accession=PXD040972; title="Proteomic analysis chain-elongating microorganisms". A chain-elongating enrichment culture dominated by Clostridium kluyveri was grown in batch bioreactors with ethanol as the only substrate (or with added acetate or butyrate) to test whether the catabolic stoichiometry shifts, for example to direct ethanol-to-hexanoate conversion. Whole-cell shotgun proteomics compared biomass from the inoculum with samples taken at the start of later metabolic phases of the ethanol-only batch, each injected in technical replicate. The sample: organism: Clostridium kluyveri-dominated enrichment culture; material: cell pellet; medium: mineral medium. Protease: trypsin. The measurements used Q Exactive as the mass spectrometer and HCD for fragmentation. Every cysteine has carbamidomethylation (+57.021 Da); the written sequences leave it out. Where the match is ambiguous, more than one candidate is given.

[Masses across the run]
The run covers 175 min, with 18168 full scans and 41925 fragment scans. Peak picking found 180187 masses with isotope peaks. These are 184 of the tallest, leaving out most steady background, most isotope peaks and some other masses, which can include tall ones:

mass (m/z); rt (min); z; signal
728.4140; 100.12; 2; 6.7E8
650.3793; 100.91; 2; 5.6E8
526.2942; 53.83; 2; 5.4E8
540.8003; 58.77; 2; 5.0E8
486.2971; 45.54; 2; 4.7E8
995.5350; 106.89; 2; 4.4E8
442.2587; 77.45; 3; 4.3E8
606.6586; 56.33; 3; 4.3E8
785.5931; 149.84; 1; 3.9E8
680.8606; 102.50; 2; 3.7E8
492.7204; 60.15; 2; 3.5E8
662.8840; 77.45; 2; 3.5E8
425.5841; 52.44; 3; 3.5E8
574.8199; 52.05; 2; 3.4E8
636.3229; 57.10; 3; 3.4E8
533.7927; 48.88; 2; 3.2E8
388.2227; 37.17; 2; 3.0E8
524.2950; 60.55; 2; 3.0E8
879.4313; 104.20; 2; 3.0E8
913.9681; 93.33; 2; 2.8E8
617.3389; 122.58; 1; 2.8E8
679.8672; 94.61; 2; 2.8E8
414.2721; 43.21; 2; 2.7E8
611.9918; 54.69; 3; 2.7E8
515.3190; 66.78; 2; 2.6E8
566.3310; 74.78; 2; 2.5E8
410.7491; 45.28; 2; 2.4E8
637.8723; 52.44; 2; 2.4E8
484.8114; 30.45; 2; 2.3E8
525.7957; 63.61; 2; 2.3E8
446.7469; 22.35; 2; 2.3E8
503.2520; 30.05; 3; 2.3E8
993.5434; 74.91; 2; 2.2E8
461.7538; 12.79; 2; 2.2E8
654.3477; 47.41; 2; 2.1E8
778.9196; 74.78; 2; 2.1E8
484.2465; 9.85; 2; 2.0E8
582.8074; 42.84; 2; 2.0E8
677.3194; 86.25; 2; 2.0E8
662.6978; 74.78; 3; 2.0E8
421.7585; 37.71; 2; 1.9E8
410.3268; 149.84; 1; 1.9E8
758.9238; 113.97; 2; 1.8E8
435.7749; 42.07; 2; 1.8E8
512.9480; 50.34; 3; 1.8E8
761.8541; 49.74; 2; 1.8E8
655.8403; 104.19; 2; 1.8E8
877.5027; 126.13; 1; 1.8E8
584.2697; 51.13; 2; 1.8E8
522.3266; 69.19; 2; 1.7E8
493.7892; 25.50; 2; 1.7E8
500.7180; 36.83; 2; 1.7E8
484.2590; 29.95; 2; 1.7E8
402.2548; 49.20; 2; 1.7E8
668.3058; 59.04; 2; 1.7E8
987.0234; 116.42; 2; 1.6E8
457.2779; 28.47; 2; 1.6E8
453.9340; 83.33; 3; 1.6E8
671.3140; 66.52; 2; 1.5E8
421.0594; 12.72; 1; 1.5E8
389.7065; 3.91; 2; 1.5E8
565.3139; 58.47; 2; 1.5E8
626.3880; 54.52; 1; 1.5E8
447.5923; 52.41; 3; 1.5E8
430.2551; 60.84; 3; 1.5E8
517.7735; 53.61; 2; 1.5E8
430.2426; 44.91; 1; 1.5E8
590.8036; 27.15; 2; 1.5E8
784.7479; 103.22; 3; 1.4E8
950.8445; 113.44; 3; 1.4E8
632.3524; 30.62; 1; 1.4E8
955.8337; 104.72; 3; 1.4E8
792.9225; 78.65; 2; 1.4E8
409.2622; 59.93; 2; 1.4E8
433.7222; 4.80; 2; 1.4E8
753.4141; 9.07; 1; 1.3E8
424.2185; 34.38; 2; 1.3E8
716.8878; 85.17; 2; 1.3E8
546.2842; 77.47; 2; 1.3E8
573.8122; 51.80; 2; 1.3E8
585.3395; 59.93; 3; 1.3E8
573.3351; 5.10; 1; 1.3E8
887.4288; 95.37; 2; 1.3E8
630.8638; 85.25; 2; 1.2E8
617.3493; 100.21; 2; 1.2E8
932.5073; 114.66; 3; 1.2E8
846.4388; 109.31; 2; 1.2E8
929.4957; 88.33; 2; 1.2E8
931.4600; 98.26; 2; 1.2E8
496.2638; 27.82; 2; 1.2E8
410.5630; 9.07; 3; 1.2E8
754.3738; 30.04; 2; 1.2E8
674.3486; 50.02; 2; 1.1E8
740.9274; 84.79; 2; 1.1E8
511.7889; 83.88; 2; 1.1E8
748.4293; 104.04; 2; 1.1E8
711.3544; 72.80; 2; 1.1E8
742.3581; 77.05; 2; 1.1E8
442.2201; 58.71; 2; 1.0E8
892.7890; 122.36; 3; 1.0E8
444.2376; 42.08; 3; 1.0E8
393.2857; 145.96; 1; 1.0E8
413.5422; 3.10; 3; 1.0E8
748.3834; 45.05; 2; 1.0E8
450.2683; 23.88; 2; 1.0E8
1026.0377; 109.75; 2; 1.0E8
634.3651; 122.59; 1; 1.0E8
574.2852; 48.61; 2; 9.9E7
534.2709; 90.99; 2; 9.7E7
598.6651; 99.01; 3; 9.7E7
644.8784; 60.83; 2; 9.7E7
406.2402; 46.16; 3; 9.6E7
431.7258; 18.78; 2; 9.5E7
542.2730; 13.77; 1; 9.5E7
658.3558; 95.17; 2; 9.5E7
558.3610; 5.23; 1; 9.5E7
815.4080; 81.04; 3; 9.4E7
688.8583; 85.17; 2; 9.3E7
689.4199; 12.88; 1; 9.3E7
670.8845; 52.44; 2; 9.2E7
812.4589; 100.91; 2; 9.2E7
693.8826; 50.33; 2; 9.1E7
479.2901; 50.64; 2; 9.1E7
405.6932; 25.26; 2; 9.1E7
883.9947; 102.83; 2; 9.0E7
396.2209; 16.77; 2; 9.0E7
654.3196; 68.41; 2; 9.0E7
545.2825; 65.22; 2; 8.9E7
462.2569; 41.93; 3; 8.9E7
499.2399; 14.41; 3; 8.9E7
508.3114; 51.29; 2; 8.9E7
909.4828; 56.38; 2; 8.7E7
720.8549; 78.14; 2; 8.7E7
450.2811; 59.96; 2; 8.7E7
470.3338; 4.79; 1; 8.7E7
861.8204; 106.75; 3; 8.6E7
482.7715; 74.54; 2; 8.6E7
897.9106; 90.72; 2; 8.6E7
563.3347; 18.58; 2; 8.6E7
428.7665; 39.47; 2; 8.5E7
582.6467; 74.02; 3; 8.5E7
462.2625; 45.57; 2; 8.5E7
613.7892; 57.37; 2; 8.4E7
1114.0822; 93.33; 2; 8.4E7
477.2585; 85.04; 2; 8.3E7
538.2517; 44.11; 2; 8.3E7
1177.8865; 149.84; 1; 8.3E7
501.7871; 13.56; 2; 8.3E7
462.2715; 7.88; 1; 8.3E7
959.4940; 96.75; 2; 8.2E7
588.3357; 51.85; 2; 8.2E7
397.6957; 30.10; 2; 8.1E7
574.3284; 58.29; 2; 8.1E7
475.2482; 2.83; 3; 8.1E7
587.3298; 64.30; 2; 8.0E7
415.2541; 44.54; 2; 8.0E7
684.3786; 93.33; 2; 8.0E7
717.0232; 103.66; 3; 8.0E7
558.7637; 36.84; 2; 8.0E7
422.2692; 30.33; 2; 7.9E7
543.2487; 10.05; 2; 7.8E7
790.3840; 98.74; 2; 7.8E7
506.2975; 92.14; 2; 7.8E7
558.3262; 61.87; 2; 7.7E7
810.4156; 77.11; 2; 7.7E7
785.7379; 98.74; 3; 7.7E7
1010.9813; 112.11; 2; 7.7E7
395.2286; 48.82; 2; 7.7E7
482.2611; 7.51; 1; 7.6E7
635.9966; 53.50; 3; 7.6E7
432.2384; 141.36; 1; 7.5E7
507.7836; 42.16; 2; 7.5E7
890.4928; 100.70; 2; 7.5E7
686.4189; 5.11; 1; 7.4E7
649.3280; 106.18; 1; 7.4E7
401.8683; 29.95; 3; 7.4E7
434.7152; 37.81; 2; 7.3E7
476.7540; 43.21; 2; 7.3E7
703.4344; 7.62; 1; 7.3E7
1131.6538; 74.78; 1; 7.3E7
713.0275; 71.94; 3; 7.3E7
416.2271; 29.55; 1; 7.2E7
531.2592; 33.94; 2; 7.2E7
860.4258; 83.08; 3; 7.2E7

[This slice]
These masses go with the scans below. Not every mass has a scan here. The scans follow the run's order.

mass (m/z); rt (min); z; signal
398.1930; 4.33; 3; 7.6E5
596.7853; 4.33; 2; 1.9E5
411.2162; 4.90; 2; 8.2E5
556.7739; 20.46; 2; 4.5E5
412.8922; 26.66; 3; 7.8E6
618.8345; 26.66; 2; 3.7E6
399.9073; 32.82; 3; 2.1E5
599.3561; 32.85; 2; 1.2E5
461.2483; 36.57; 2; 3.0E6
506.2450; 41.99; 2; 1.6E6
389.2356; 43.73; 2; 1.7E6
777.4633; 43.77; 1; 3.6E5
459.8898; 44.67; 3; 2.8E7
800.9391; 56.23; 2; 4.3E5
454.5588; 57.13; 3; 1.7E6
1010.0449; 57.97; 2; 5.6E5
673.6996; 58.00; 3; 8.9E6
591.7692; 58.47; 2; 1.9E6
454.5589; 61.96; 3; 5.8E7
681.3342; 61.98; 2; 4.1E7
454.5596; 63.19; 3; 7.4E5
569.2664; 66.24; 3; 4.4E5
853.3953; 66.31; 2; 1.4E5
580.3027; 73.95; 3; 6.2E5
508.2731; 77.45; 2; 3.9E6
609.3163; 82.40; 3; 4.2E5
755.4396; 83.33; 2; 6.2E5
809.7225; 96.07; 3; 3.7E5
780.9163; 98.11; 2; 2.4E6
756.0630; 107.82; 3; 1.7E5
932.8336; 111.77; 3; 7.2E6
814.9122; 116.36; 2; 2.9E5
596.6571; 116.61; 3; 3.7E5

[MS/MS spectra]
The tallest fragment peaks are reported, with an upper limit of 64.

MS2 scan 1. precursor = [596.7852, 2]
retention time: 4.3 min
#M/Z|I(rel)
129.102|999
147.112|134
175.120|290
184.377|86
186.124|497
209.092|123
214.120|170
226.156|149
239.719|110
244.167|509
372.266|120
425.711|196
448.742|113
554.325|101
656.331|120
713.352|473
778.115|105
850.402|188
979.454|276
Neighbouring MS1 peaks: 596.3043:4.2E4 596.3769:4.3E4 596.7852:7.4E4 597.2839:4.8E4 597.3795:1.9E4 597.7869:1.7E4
Matched peaks: y1 +R at 175.12, y5 at 656.33, y6 +G at 713.35, y7 +H at 850.40, y7(2+) at 425.71, y8 +E at 979.45, b2 +NV at 214.12, a2 at 186.12
Assignment: NVEHGCAHIR
Confidence: 99%

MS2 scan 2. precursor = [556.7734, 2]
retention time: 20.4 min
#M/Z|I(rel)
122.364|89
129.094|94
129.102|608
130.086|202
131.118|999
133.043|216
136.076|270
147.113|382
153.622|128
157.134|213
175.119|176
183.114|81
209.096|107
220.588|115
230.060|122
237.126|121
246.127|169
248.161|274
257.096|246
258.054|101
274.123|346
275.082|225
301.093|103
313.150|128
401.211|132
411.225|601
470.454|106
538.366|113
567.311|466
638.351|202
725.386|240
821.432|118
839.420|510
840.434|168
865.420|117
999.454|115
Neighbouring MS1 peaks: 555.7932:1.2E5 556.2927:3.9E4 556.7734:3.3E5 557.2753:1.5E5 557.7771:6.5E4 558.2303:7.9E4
Matched peaks: y1 +K at 147.11, y2 +T at 248.16, y3 +Y at 411.23, y5 +GV at 567.31, y6 +A at 638.35, y7 +S at 725.39, y8 +N at 839.42, y9 +C at 999.45, b2 +LC at 274.12, y1-H2O at 129.10, y1-NH3 at 130.09, a2 at 246.13, internal CN at 275.08, Imm-C(cam) at 133.04, Imm-Y at 136.08
Assignment: LCNSAGVYTK
Confidence: 99%

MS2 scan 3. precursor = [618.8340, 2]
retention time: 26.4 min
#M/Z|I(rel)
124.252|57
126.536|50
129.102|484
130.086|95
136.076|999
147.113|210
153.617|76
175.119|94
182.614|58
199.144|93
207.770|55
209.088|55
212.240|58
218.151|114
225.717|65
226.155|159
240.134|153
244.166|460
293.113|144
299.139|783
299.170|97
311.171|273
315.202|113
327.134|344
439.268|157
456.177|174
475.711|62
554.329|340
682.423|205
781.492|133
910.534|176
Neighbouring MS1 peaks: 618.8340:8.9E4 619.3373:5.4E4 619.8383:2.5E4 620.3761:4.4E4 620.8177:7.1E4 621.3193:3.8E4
Matched peaks: y1 +K at 147.11, y2 +P at 244.17, y3 +A at 315.20, y6 +PAA at 554.33, y7 +K at 682.42, y8 +V at 781.49, y9 +E at 910.53, b2 +YY at 327.13, b3 +E at 456.18, y1-H2O at 129.10, y1-NH3 at 130.09, y2-H2O at 226.16, a2 at 299.14, internal PAA at 240.13, internal YE at 293.11, internal PAAA at 311.17, Imm-Y at 136.08
Assignment: YYEVKPAAAPK
Confidence: 99%

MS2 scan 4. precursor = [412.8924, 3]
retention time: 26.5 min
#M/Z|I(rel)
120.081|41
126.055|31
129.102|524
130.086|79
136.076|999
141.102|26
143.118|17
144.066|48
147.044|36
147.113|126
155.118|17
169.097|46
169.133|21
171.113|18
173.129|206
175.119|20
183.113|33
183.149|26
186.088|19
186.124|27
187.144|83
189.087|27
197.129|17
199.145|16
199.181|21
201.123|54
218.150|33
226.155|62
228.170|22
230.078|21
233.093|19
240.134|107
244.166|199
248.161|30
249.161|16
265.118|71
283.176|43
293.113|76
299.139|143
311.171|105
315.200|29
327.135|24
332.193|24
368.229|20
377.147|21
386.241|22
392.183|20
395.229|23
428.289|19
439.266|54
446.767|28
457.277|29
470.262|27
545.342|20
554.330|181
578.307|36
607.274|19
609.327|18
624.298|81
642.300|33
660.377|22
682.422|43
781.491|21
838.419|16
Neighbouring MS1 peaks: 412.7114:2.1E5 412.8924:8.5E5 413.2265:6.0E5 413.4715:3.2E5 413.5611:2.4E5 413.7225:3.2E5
The same neutral mass as scan 3, in a different charge state and at about the same time. The peaks in common include that scan's b2, y1, y2, y3, y6, y7 and y8.
Matched peaks: y1 +K at 147.11, y2 +P at 244.17, y3 +A at 315.20, y4 +A at 386.24, y5 +A at 457.28, y6 +P at 554.33, y7 +K at 682.42, y8 +V at 781.49, b2 +YY at 327.14, y1-H2O at 129.10, y1-NH3 at 130.09, y2-H2O at 226.16, y4-H2O at 368.23, y9-H2O(2+) at 446.77, a2 at 299.14, internal PA-CO at 141.10, internal PA at 169.10, internal VK at 228.17, internal PAA at 240.13, internal YE-CO at 265.12, internal YE at 293.11, internal PAAA at 311.17, internal YEV at 392.18, Imm-Y at 136.08
Assignment: YYEVKPAAAPK
Confidence: 99%

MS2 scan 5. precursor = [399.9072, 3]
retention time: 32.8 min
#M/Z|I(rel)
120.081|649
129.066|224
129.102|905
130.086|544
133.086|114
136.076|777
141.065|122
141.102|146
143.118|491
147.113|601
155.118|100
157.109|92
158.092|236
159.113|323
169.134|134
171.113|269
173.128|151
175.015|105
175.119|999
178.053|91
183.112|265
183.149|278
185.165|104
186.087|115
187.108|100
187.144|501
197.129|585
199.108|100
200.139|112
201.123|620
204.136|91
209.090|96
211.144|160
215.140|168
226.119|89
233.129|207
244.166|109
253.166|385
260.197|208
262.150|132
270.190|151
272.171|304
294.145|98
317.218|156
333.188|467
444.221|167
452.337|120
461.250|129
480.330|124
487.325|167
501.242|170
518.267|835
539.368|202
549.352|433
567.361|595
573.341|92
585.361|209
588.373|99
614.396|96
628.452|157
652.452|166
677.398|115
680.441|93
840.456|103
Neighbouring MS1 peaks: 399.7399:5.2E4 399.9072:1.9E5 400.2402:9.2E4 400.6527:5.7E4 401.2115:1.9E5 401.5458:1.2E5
Matched peaks: y1 +R at 175.12, y2 +S at 262.15, y3 +A at 333.19, y4 +Q at 461.25, y5 +G at 518.27, b2 +IR at 270.19, b4 +PI at 480.33, b5 +S at 567.36, b6 +I at 680.44, y1-H2O at 157.11, y1-NH3 at 158.09, y4-NH3 at 444.22, y5-NH3 at 501.24, b2-NH3 at 253.17, b5-H2O at 549.35, a4 at 452.34, a5 at 539.37, a6 at 652.45
Assignment: IRPISIGQASR
Confidence: 99%

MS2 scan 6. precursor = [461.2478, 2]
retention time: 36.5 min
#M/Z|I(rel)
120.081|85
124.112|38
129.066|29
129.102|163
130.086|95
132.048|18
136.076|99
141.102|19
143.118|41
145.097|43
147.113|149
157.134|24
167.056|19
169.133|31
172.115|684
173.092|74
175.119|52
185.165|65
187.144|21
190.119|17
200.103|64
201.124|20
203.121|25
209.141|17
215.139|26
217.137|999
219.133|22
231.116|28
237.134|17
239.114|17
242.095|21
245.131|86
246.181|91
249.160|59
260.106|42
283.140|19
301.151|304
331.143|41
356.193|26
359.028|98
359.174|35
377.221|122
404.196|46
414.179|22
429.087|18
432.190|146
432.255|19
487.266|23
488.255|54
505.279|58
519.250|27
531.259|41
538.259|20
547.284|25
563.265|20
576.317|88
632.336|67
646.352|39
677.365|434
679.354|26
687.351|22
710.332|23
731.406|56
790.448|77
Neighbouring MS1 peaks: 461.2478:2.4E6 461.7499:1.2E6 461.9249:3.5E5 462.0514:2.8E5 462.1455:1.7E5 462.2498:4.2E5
Matched peaks: y1 +K at 147.11, y2 +V at 246.18, y3 +M at 377.22, y4 +Q at 505.28, y5 +A at 576.32, y6 +T at 677.37, y7 +I at 790.45, b2 +MI at 245.13, y1-H2O at 129.10, y1-NH3 at 130.09, y4-H2O at 487.27, y4-NH3 at 488.26, a2 at 217.14, internal TA-CO at 145.10, internal TA at 173.09, internal IT-CO at 187.14, internal AQ at 200.10, internal MV-CO at 203.12, internal IT at 215.14, internal MV at 231.12, internal QM at 260.11, internal TAQ-H2O at 283.14, internal TAQ at 301.15, internal AQM at 331.14, internal QMV at 359.17, internal TAQM at 432.19
Assignment: MITAQMVK
Confidence: 99%

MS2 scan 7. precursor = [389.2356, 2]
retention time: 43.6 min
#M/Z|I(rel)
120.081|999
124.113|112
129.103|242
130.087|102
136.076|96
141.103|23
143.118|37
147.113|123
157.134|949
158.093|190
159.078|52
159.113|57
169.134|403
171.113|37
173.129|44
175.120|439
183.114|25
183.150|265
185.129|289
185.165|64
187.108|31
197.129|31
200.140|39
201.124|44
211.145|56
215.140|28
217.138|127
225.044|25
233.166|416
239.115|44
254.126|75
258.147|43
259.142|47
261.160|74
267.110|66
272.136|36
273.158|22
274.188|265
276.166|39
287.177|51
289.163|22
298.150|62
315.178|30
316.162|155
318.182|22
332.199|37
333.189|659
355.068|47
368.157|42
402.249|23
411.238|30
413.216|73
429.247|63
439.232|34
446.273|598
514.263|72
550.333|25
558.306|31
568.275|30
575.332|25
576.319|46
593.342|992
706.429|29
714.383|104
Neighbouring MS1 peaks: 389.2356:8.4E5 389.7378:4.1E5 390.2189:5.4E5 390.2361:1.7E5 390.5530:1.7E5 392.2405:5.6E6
Matched peaks: y1 +R at 175.12, y2 +T at 276.17, y3 +G at 333.19, y4 +I at 446.27, y5 +F at 593.34, y6 +L at 706.43, b2 +AL at 185.13, b3 +F at 332.20, y1-NH3 at 158.09, y2-NH3 at 259.14, y3-H2O at 315.18, y3-NH3 at 316.16, y4-NH3 at 429.25, y5-H2O at 575.33, y5-NH3 at 576.32, a2 at 157.13, internal IG-CO at 143.12, internal GT at 159.08, internal IG at 171.11, internal LF-CO at 233.17, internal LF at 261.16, internal FIG at 318.18, Imm-F at 120.08
Assignment: ALFIGTR
Confidence: 99%

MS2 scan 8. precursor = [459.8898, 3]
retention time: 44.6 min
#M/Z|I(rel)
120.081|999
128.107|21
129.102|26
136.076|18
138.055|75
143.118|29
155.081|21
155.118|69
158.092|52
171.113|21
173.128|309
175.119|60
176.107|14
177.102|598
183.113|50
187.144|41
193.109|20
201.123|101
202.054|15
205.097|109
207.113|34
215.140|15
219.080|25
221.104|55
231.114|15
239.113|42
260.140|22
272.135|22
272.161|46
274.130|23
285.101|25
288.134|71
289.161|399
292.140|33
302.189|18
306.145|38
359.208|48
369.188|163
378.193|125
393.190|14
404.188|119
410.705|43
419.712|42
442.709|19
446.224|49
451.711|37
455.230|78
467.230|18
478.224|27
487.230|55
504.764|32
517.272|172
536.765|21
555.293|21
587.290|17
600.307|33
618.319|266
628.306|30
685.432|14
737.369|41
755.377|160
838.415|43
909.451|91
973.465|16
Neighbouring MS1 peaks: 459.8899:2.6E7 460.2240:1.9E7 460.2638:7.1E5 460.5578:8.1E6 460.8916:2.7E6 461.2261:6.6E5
Matched peaks: y1 +R at 175.12, y3 +GG at 289.16, y4 +D at 404.19, y5 +L at 517.27, y6 +T at 618.32, y7 +H at 755.38, y7(2+) at 378.19, y8(2+) +M(ox) at 451.71, y9(2+) +A at 487.23, y10(2+) +V at 536.77, y11(2+) +T at 587.29, b2 +GF at 205.10, b3 +T at 306.15, y1-NH3 at 158.09, y3-NH3 at 272.14, y6-H2O at 600.31, y7-H2O at 737.37, y7-H2O(2+) at 369.19, y8-CH4SO at 838.42, y8-CH4SO(2+) at 419.71, y8-H2O(2+) at 442.71, y9-CH4SO at 909.45, y9-CH4SO(2+) at 455.23, y9-H2O(2+) at 478.22, y10-CH4SO(2+) at 504.76, b3-H2O at 288.13, a2 at 177.10, internal VA-CO at 143.12, internal VA at 171.11, internal TV-CO at 173.13, internal TV-H2O at 183.11, internal TL-CO at 187.14, internal TV at 201.12, internal TL at 215.14, internal AM(ox) at 219.08, internal HT-H2O at 221.10, internal HT at 239.11, internal TVA at 272.16, internal M(ox)H at 285.10, Imm-F at 120.08
Assignment: GFTVAM(ox)HTLDGGR
Confidence: 99%

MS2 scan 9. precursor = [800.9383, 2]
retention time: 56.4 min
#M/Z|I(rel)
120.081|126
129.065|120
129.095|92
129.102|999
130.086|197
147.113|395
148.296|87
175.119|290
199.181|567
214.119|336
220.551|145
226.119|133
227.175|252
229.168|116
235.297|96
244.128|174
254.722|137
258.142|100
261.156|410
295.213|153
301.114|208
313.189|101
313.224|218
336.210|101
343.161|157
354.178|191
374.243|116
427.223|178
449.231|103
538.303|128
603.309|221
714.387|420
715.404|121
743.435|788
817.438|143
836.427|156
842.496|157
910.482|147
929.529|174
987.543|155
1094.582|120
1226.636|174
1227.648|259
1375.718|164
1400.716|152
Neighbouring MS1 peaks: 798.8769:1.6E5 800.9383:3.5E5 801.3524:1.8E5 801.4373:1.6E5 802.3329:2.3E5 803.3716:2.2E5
Matched peaks: y1 +K at 147.11, y2 +N at 261.16, y3 +I at 374.24, y5 +ND at 603.31, y7 +TI at 817.44, y9 +GL at 987.54, y13 at 1400.72, b3 +KAL at 313.22, b12 at 1226.64, y1-H2O at 129.10, y1-NH3 at 130.09, y2-NH3 at 244.13, b3-H2O at 295.21, b11-NH3 at 1094.58, internal NDA at 301.11, internal LND at 343.16, b12+i at 1227.65
Assignment: KALNDAGLTINDINK isolated at M+1
Confidence: 99%

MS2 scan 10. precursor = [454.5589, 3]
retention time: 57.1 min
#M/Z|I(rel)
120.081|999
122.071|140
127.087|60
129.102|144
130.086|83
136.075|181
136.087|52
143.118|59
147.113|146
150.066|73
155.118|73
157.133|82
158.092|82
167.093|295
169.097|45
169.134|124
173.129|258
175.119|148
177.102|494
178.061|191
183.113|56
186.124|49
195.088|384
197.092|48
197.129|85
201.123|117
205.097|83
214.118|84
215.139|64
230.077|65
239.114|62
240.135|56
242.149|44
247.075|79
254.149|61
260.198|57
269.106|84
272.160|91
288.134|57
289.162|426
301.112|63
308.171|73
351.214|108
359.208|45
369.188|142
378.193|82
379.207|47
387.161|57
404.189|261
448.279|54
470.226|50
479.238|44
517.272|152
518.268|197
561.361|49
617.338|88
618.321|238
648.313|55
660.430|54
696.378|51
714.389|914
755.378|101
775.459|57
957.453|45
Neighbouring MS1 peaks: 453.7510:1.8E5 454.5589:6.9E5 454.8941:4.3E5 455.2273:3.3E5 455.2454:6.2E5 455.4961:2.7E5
Against scan 8, the neutral mass is about 15.99 Da lighter. Shared peaks include scan 8's b2, y1, y3, y4, y5, y6, y7 and y7(2+).
Matched peaks: y1 +R at 175.12, y3 +GG at 289.16, y4 +D at 404.19, y5 +L at 517.27, y6 +T at 618.32, y7 +H at 755.38, y7(2+) at 378.19, y9 +AM at 957.45, b2 +GF at 205.10, y1-NH3 at 158.09, y4-NH3 at 387.16, y7-H2O(2+) at 369.19, y9-H2O(2+) at 470.23, b3-H2O at 288.13, a2 at 177.10, internal DGG at 230.08, internal TVA-H2O at 254.15, internal TVA at 272.16, Imm-F at 120.08
Assignment: GFTVAMHTLDGGR
Confidence: 99%

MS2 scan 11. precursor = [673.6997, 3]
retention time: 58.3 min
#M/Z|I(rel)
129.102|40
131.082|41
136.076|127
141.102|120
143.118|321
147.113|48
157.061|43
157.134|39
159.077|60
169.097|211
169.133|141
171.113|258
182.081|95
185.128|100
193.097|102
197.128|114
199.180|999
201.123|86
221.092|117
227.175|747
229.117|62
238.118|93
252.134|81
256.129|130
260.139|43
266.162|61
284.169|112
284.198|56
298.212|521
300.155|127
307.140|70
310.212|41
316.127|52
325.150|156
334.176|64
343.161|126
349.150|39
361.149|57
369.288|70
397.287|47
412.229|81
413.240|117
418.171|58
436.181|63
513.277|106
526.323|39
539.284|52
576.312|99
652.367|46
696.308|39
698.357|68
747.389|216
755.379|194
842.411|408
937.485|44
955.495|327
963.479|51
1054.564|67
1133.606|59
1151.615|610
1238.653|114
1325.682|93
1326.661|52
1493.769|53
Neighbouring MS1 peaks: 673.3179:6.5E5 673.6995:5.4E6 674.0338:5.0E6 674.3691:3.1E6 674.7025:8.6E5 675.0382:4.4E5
Matched peaks: y1 +K at 147.11, y2 +H at 284.17, y4 +GA at 412.23, y5 +T at 513.28, y7 +GQ at 698.36, y8 +G at 755.38, y9 +S at 842.41, y10 +L at 955.50, y11 +V at 1054.56, y12 +P at 1151.62, y12(2+) at 576.31, y13 +S at 1238.65, y14 +S at 1325.68, y16 +PA at 1493.77, y16(2+) at 747.39, b2 +II at 227.18, b3 +A at 298.21, b5 +VE at 526.32, y1-H2O at 129.10, y2-H2O at 266.16, y10-H2O at 937.49, y12-H2O at 1133.61, a2 at 199.18, internal AS-CO at 131.08, internal PA-CO at 141.10, internal AV-CO at 143.12, internal IA-CO at 157.13, internal AS at 159.08, internal PA at 169.10, internal PV-CO at 169.13, internal AV at 171.11, internal IA at 185.13, internal PV at 197.13, internal LS at 201.12, internal VE at 229.12, internal PAS-H2O at 238.12, internal PAS at 256.13, internal IAV at 284.20, internal AVE at 300.16, internal PVL at 310.21, internal PASS at 343.16, internal IAVE at 413.24, internal PASSPV at 539.28
Assignment: IIAVEPASSPVLSGGQTGAHK
Confidence: 99%

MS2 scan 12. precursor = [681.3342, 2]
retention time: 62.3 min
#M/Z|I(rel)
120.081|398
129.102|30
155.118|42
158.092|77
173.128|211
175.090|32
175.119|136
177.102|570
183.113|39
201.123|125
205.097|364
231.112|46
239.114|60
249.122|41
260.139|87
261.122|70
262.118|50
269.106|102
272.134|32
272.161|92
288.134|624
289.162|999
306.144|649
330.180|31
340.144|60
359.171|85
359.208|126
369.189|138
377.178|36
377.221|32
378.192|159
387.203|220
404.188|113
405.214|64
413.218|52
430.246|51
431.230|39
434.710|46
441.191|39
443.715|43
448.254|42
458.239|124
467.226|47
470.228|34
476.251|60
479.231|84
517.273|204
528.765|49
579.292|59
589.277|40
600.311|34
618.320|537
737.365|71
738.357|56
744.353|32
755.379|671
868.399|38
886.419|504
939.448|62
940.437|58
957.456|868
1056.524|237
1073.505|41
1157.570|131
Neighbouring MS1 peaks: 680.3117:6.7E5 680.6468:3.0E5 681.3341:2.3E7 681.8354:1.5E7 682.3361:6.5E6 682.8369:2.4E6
The same neutral mass as scan 10, at another charge, but 5 min later. Shared peaks include that scan's y1, y3, y4, y5, y6, y7, y7(2+) and y9.
Matched peaks: y1 +R at 175.12, y3 +GG at 289.16, y4 +D at 404.19, y5 +L at 517.27, y6 +T at 618.32, y7 +H at 755.38, y7(2+) at 378.19, y8 +M at 886.42, y8(2+) at 443.72, y9 +A at 957.46, y9(2+) at 479.23, y10 +V at 1056.52, y10(2+) at 528.77, y11 +T at 1157.57, y11(2+) at 579.29, b2 +GF at 205.10, b3 +T at 306.14, b4 +V at 405.21, b5 +A at 476.25, b7 +MH at 744.35, b10 +TLD at 1073.51, y1-NH3 at 158.09, y3-NH3 at 272.13, y6-H2O at 600.31, y7-H2O at 737.37, y7-NH3 at 738.36, y7-H2O(2+) at 369.19, y8-H2O(2+) at 434.71, y9-H2O at 939.45, y9-NH3 at 940.44, y9-H2O(2+) at 470.23, b3-H2O at 288.13, b4-H2O at 387.20, b5-H2O at 458.24, b6-H2O at 589.28, a2 at 177.10, a4 at 377.22, a5 at 448.25, internal TV-CO at 173.13, internal TV-H2O at 183.11, internal TV at 201.12, internal FT-H2O at 231.11, internal HT at 239.11, internal FT at 249.12, internal MH at 269.11, internal TVA at 272.16, internal AMH at 340.14, internal AMHT at 441.19, internal HTLD at 467.23, Imm-F at 120.08
Assignment: GFTVAMHTLDGGR
Confidence: 99%

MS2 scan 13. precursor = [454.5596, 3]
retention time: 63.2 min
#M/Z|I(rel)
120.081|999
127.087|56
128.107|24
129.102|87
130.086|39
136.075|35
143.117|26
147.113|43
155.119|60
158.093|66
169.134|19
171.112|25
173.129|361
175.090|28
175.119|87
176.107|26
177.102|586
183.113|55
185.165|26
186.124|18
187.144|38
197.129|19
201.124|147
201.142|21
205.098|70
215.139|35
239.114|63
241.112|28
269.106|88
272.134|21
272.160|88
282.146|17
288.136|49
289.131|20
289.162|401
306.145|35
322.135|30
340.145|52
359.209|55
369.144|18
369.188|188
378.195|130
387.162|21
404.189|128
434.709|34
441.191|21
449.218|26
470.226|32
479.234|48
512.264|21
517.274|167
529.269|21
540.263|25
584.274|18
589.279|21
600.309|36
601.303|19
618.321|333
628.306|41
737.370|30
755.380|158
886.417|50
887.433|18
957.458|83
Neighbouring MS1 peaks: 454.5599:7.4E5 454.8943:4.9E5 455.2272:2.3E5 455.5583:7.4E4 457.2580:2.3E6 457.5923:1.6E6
Same precursor as scan 10, but 6 min later. The peaks in common include scan 10's y1, y3, y4, y5, y6, y7, y7(2+) and y9.
Matched peaks: y1 +R at 175.12, y3 +GG at 289.16, y4 +D at 404.19, y5 +L at 517.27, y6 +T at 618.32, y7 +H at 755.38, y7(2+) at 378.20, y8 +M at 886.42, y9 +A at 957.46, y9(2+) at 479.23, b2 +GF at 205.10, b3 +T at 306.15, y1-NH3 at 158.09, y3-NH3 at 272.13, y4-NH3 at 387.16, y6-H2O at 600.31, y7-H2O at 737.37, y7-H2O(2+) at 369.19, y8-H2O(2+) at 434.71, y9-H2O(2+) at 470.23, b3-H2O at 288.14, b6-H2O at 589.28, a2 at 177.10, internal VA-CO at 143.12, internal VA at 171.11, internal TV-CO at 173.13, internal TV-H2O at 183.11, internal TL-CO at 187.14, internal TL-H2O at 197.13, internal TV at 201.12, internal TL at 215.14, internal HT at 239.11, internal MH-CO at 241.11, internal MH at 269.11, internal TVA at 272.16, internal AMH at 340.15, internal AMHT at 441.19, Imm-F at 120.08
Assignment: GFTVAMHTLDGGR
Confidence: 99%

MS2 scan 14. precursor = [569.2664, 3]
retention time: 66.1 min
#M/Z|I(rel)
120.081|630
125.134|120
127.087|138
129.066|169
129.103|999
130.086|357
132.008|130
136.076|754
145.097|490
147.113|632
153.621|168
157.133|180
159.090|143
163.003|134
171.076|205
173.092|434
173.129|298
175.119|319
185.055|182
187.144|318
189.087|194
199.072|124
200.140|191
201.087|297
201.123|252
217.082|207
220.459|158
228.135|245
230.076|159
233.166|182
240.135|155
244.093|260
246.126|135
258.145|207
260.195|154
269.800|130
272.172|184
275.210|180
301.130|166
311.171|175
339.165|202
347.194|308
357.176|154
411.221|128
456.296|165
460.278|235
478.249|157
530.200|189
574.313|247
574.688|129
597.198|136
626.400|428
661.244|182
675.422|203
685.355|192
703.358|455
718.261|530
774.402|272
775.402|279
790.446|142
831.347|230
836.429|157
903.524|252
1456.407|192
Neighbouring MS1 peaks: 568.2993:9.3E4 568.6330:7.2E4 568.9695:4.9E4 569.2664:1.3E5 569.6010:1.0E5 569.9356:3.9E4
Matched peaks: y1 +K at 147.11, y3 +AE at 347.19, y4 +L at 460.28, y5 +N at 574.31, y6 +E at 703.36, y7 +A at 774.40, b2 +ND at 230.08, b4 +YH at 530.20, b5 +M at 661.24, b6 +G at 718.26, b7 +I at 831.35, y1-H2O at 129.10, y1-NH3 at 130.09, y2-H2O at 258.15, y6-H2O at 685.36, internal ENL-H2O at 339.17, internal ENL at 357.18, Imm-Y at 136.08
Assignment: NDYHMGITAENLAEK
Confidence: 99%

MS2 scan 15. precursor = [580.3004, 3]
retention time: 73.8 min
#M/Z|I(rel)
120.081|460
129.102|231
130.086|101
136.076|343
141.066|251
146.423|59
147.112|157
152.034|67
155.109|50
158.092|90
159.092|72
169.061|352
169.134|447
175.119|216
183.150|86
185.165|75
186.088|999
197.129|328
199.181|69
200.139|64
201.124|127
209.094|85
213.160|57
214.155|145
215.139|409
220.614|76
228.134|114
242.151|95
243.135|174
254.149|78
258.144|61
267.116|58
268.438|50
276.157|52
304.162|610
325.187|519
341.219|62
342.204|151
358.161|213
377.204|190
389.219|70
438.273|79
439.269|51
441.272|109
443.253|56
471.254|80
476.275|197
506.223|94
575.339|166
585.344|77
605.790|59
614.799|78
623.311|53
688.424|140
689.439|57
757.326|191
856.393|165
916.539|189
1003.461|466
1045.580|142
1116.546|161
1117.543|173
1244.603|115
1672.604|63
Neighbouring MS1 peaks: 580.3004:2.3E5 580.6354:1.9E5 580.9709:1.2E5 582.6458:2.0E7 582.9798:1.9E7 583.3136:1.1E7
Matched peaks: y1 +R at 175.12, y2 +E at 304.16, y4 +SD at 506.22, y6 +NH at 757.33, y7 +V at 856.39, y8 +F at 1003.46, y9 +I at 1116.55, y10 +Q at 1244.60, b2 +AN at 186.09, b2-NH3 at 169.06, a2 at 158.09, internal NIP at 325.19, internal VQI at 341.22, internal QIF at 389.22, internal IPVQ at 438.27, internal PVQIF at 585.34, Imm-F at 120.08, y9+i at 1117.54
Assignment: ANIPVQIFVNHSDER
Confidence: 99%

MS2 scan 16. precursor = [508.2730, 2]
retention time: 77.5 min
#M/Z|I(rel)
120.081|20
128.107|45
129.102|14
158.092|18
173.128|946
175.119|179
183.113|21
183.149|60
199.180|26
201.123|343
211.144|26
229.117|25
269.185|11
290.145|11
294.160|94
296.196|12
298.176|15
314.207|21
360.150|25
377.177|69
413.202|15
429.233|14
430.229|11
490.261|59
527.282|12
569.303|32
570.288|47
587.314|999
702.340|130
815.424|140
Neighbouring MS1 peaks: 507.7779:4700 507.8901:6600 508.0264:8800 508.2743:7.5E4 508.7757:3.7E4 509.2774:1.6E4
Matched peaks: y1 +R at 175.12, y2 +D at 290.15, y3 +S at 377.18, y4 +L at 490.26, y5 +P at 587.31, y5(2+) at 294.16, y6 +D at 702.34, y7 +L at 815.42, b2 +SL at 201.12, b3 +L at 314.21, b4 +D at 429.23, y1-NH3 at 158.09, y3-NH3 at 360.15, y5-H2O at 569.30, y5-NH3 at 570.29, b2-H2O at 183.11, b3-H2O at 296.20, a2 at 173.13, internal PL-CO at 183.15, internal PL at 211.14, internal LD at 229.12, internal PLS at 298.18, internal DPLS at 413.20
Assignment: SLLDPLSDR
Confidence: 99%

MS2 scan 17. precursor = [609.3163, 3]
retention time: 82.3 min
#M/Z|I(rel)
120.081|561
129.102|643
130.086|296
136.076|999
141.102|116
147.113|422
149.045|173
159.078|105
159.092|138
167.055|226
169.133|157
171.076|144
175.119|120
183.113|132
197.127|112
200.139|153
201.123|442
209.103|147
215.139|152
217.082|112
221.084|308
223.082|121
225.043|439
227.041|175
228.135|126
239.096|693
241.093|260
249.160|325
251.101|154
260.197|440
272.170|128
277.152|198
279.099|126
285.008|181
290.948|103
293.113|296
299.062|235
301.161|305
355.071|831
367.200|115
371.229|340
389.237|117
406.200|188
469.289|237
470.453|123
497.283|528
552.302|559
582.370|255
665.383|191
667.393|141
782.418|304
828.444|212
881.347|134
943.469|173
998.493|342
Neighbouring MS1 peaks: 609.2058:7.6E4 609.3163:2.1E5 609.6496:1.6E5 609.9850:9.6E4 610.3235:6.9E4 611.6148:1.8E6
Matched peaks: y1 +K at 147.11, y2 +I at 260.20, y3 +E at 389.24, y4 +Y at 552.30, y5 +I at 665.38, y6 +Y at 828.44, y7 +D at 943.47, b3 +GSR at 301.16, b5 +PV at 497.28, b7 +IG at 667.39, b8 +D at 782.42, b10 +TD at 998.49, y1-H2O at 129.10, y1-NH3 at 130.09, y3-H2O at 371.23, a5 at 469.29, internal IYE at 406.20, Imm-Y at 136.08
Assignment: GSRPVIGDTDYIYEIK
Confidence: 99%

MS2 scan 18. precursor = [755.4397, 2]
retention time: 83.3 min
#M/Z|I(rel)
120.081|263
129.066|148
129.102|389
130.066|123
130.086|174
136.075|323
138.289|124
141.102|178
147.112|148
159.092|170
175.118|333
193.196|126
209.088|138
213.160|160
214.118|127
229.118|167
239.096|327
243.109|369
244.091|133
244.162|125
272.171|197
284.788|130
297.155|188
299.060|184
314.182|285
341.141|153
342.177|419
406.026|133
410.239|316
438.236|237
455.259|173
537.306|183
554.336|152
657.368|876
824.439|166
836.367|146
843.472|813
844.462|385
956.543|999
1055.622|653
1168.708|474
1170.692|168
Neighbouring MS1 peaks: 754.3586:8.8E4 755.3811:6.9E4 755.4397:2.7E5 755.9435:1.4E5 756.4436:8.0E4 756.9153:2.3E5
Matched peaks: y1 +R at 175.12, y6 at 657.37, y8 +SV at 843.47, y9 +L at 956.54, y10 +V at 1055.62, y11 +L at 1168.71, b2 +AG at 129.07, b3 +N at 243.11, b4 +V at 342.18, b5 +L at 455.26, b6 +V at 554.34, b5-NH3 at 438.24, b6-NH3 at 537.31, a4 at 314.18, internal VL at 213.16, internal NV at 214.12
Assignment: AGNVLVLSVPSQAVR
Confidence: 99%

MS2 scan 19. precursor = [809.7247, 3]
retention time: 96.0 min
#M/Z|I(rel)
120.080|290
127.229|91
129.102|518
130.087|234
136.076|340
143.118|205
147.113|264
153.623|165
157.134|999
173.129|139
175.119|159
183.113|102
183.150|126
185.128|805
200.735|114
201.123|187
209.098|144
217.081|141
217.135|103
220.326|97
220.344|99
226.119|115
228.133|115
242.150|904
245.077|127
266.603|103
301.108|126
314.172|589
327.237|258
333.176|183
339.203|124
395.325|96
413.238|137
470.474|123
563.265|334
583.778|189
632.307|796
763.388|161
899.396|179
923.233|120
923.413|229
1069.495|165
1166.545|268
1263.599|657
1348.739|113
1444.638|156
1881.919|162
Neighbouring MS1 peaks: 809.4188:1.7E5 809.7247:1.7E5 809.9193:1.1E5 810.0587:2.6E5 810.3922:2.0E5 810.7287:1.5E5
Matched peaks: y1 +K at 147.11, y3 +GE at 333.18, y5 +TE at 563.27, y7 +SI at 763.39, y8 +C at 923.41, b2 +AI at 185.13, b3 +E at 314.17, b4 +V at 413.24, y1-H2O at 129.10, y1-NH3 at 130.09, a2 at 157.13, Imm-Y at 136.08
Assignment: AIEVLQDSKYDELCSITEGEK
Confidence: 90%
Apparently also in the isolation window: ALGLPPGIAACSFSEK, charge 2, m/z 809.42; its peaks: b3 at 242.15, y8 at 899.40, y10 at 1069.50, y11 at 1166.55, y12 at 1263.60

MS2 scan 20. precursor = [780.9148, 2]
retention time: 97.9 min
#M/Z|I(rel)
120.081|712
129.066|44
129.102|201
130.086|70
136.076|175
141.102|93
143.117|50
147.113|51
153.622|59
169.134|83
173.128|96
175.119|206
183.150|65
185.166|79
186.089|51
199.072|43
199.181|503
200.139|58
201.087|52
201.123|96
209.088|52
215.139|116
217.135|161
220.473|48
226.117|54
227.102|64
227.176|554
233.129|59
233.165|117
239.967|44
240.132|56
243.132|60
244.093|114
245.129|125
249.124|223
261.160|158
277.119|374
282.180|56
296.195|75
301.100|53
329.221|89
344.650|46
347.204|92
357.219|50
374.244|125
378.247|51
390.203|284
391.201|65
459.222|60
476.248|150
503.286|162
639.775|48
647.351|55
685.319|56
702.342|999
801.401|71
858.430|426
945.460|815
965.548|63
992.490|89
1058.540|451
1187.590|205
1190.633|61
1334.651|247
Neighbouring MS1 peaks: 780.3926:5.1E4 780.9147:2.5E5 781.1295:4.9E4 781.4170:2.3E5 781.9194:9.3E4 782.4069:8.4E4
Matched peaks: y1 +R at 175.12, y3 +TA at 347.20, y4 +E at 476.25, y6 +PE at 702.34, y7 +V at 801.40, y8 +G at 858.43, y9 +S at 945.46, y10 +L at 1058.54, y11 +E at 1187.59, y12 +F at 1334.65, b2 +IL at 227.18, b3 +F at 374.24, b4 +E at 503.29, y4-NH3 at 459.22, y6-NH3 at 685.32, a2 at 199.18, internal LS-CO at 173.13, internal LS at 201.12, internal EL-CO at 215.14, internal PE at 227.10, internal LF-CO at 233.17, internal EL at 243.13, internal FE-CO at 249.12, internal LF at 261.16, internal FE at 277.12, internal LFE at 390.20, Imm-F at 120.08
Assignment: ILFELSGVPEETAR
Confidence: 99%

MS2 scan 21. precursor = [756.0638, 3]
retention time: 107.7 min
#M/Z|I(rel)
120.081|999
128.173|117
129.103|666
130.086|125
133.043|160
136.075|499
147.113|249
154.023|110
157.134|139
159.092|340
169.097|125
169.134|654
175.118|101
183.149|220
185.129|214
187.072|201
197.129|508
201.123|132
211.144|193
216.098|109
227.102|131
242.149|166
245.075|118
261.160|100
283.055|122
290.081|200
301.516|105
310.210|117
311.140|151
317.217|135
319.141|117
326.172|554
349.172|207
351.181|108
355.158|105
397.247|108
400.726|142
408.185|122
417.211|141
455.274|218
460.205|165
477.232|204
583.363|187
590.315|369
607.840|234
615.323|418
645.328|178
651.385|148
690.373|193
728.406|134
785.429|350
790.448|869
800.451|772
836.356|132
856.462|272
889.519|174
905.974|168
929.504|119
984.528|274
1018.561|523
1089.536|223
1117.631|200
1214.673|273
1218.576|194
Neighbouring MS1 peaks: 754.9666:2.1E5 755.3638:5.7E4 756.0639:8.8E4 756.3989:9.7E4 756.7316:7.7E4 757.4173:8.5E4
Matched peaks: y1 +K at 147.11, y3 +SD at 349.17, y4 +Q at 477.23, y5 +L at 590.32, y7 +PL at 800.45, y7(2+) at 400.73, y8 +E at 929.50, y9 +C at 1089.54, y10 +E at 1218.58, b5 at 651.39, y1-H2O at 129.10, y1-NH3 at 130.09, y4-NH3 at 460.21, b2-NH3 at 211.14, Imm-F at 120.08, Imm-C(cam) at 133.04, Imm-Y at 136.08
Assignment: VKYFIVNALECEPLLQSDK
Confidence: 99%

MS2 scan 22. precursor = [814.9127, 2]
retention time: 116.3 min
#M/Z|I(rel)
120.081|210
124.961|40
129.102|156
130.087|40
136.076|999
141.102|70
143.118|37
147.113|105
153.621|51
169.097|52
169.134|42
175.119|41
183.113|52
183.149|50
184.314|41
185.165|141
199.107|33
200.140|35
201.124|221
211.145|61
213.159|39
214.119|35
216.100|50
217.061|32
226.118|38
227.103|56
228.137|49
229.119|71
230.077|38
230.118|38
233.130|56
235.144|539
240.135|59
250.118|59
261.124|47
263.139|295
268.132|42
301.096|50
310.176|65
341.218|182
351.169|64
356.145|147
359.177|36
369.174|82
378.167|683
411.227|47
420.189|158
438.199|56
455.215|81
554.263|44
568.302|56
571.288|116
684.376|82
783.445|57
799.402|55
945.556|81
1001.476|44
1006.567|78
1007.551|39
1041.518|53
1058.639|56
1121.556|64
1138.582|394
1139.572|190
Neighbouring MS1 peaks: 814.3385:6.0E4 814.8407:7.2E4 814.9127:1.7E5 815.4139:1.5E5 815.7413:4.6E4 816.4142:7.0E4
Matched peaks: y1 +K at 147.11, y2 +Y at 310.18, y4 +NF at 571.29, y5 +L at 684.38, y6 +V at 783.45, y8 +EE at 1041.52, y9 +P at 1138.58, b2 +YV at 263.14, b3 +D at 378.17, y1-H2O at 129.10, y1-NH3 at 130.09, y4-NH3 at 554.26, y9-NH3 at 1121.56, a2 at 235.14, internal IP-CO at 183.15, internal VL-CO at 185.17, internal PE-CO at 199.11, internal LN-CO at 200.14, internal DI-CO at 201.12, internal IP at 211.15, internal VL at 213.16, internal PE at 227.10, internal LN at 228.14, internal DI at 229.12, internal PEE at 356.15, internal DIPE at 455.22, internal PEEVL at 568.30, Imm-F at 120.08, Imm-Y at 136.08
Assignment: YVDIPEEVLNFYK
Confidence: 99%

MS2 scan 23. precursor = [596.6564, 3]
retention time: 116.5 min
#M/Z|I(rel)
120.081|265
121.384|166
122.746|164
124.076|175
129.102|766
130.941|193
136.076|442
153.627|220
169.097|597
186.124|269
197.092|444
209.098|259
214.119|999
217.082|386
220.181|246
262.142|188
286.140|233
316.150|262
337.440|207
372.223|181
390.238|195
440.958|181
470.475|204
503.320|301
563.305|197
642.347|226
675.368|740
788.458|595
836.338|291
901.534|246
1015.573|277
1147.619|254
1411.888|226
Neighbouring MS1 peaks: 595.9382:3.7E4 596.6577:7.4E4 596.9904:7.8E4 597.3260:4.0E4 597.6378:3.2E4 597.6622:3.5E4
Matched peaks: y2 +DK at 262.14, y3 +K at 390.24, y4 +I at 503.32, y6 +GD at 675.37, y7 +I at 788.46, y8 +I at 901.53, y9 +N at 1015.57, b2 +VN at 214.12, b6 at 642.35, y1-H2O at 129.10, y3-H2O at 372.22, b2-NH3 at 197.09, a2 at 186.12, internal SE at 217.08, internal IGD at 286.14, internal VSE at 316.15
Assignment: VNVSEIMNIIGDIKDK
Confidence: 99%

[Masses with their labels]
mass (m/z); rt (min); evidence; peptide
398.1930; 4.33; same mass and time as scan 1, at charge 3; NVEHGCAHIR
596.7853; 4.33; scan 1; NVEHGCAHIR
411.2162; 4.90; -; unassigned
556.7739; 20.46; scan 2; LCNSAGVYTK
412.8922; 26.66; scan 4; YYEVKPAAAPK
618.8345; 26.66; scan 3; YYEVKPAAAPK
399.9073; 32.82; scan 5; IRPISIGQASR
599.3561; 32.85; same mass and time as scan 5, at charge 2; IRPISIGQASR
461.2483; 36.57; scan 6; MITAQMVK
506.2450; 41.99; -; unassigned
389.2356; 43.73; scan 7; ALFIGTR
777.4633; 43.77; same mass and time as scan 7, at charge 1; ALFIGTR
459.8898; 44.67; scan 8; GFTVAM(ox)HTLDGGR
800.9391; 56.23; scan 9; KALNDAGLTINDINK isolated at M+1
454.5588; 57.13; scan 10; GFTVAMHTLDGGR
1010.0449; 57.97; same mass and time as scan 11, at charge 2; IIAVEPASSPVLSGGQTGAHK
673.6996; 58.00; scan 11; IIAVEPASSPVLSGGQTGAHK
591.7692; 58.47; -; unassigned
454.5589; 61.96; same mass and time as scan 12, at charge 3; GFTVAMHTLDGGR
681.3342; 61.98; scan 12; GFTVAMHTLDGGR
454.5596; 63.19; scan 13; GFTVAMHTLDGGR
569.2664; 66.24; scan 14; NDYHMGITAENLAEK
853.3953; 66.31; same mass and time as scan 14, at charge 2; NDYHMGITAENLAEK
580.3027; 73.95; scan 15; ANIPVQIFVNHSDER
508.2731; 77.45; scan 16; SLLDPLSDR
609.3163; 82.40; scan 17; GSRPVIGDTDYIYEIK
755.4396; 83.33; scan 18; AGNVLVLSVPSQAVR
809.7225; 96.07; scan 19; AIEVLQDSKYDELCSITEGEK
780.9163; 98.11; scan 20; ILFELSGVPEETAR
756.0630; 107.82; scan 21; VKYFIVNALECEPLLQSDK
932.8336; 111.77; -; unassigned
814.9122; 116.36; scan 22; YVDIPEEVLNFYK
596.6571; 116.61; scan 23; VNVSEIMNIIGDIKDK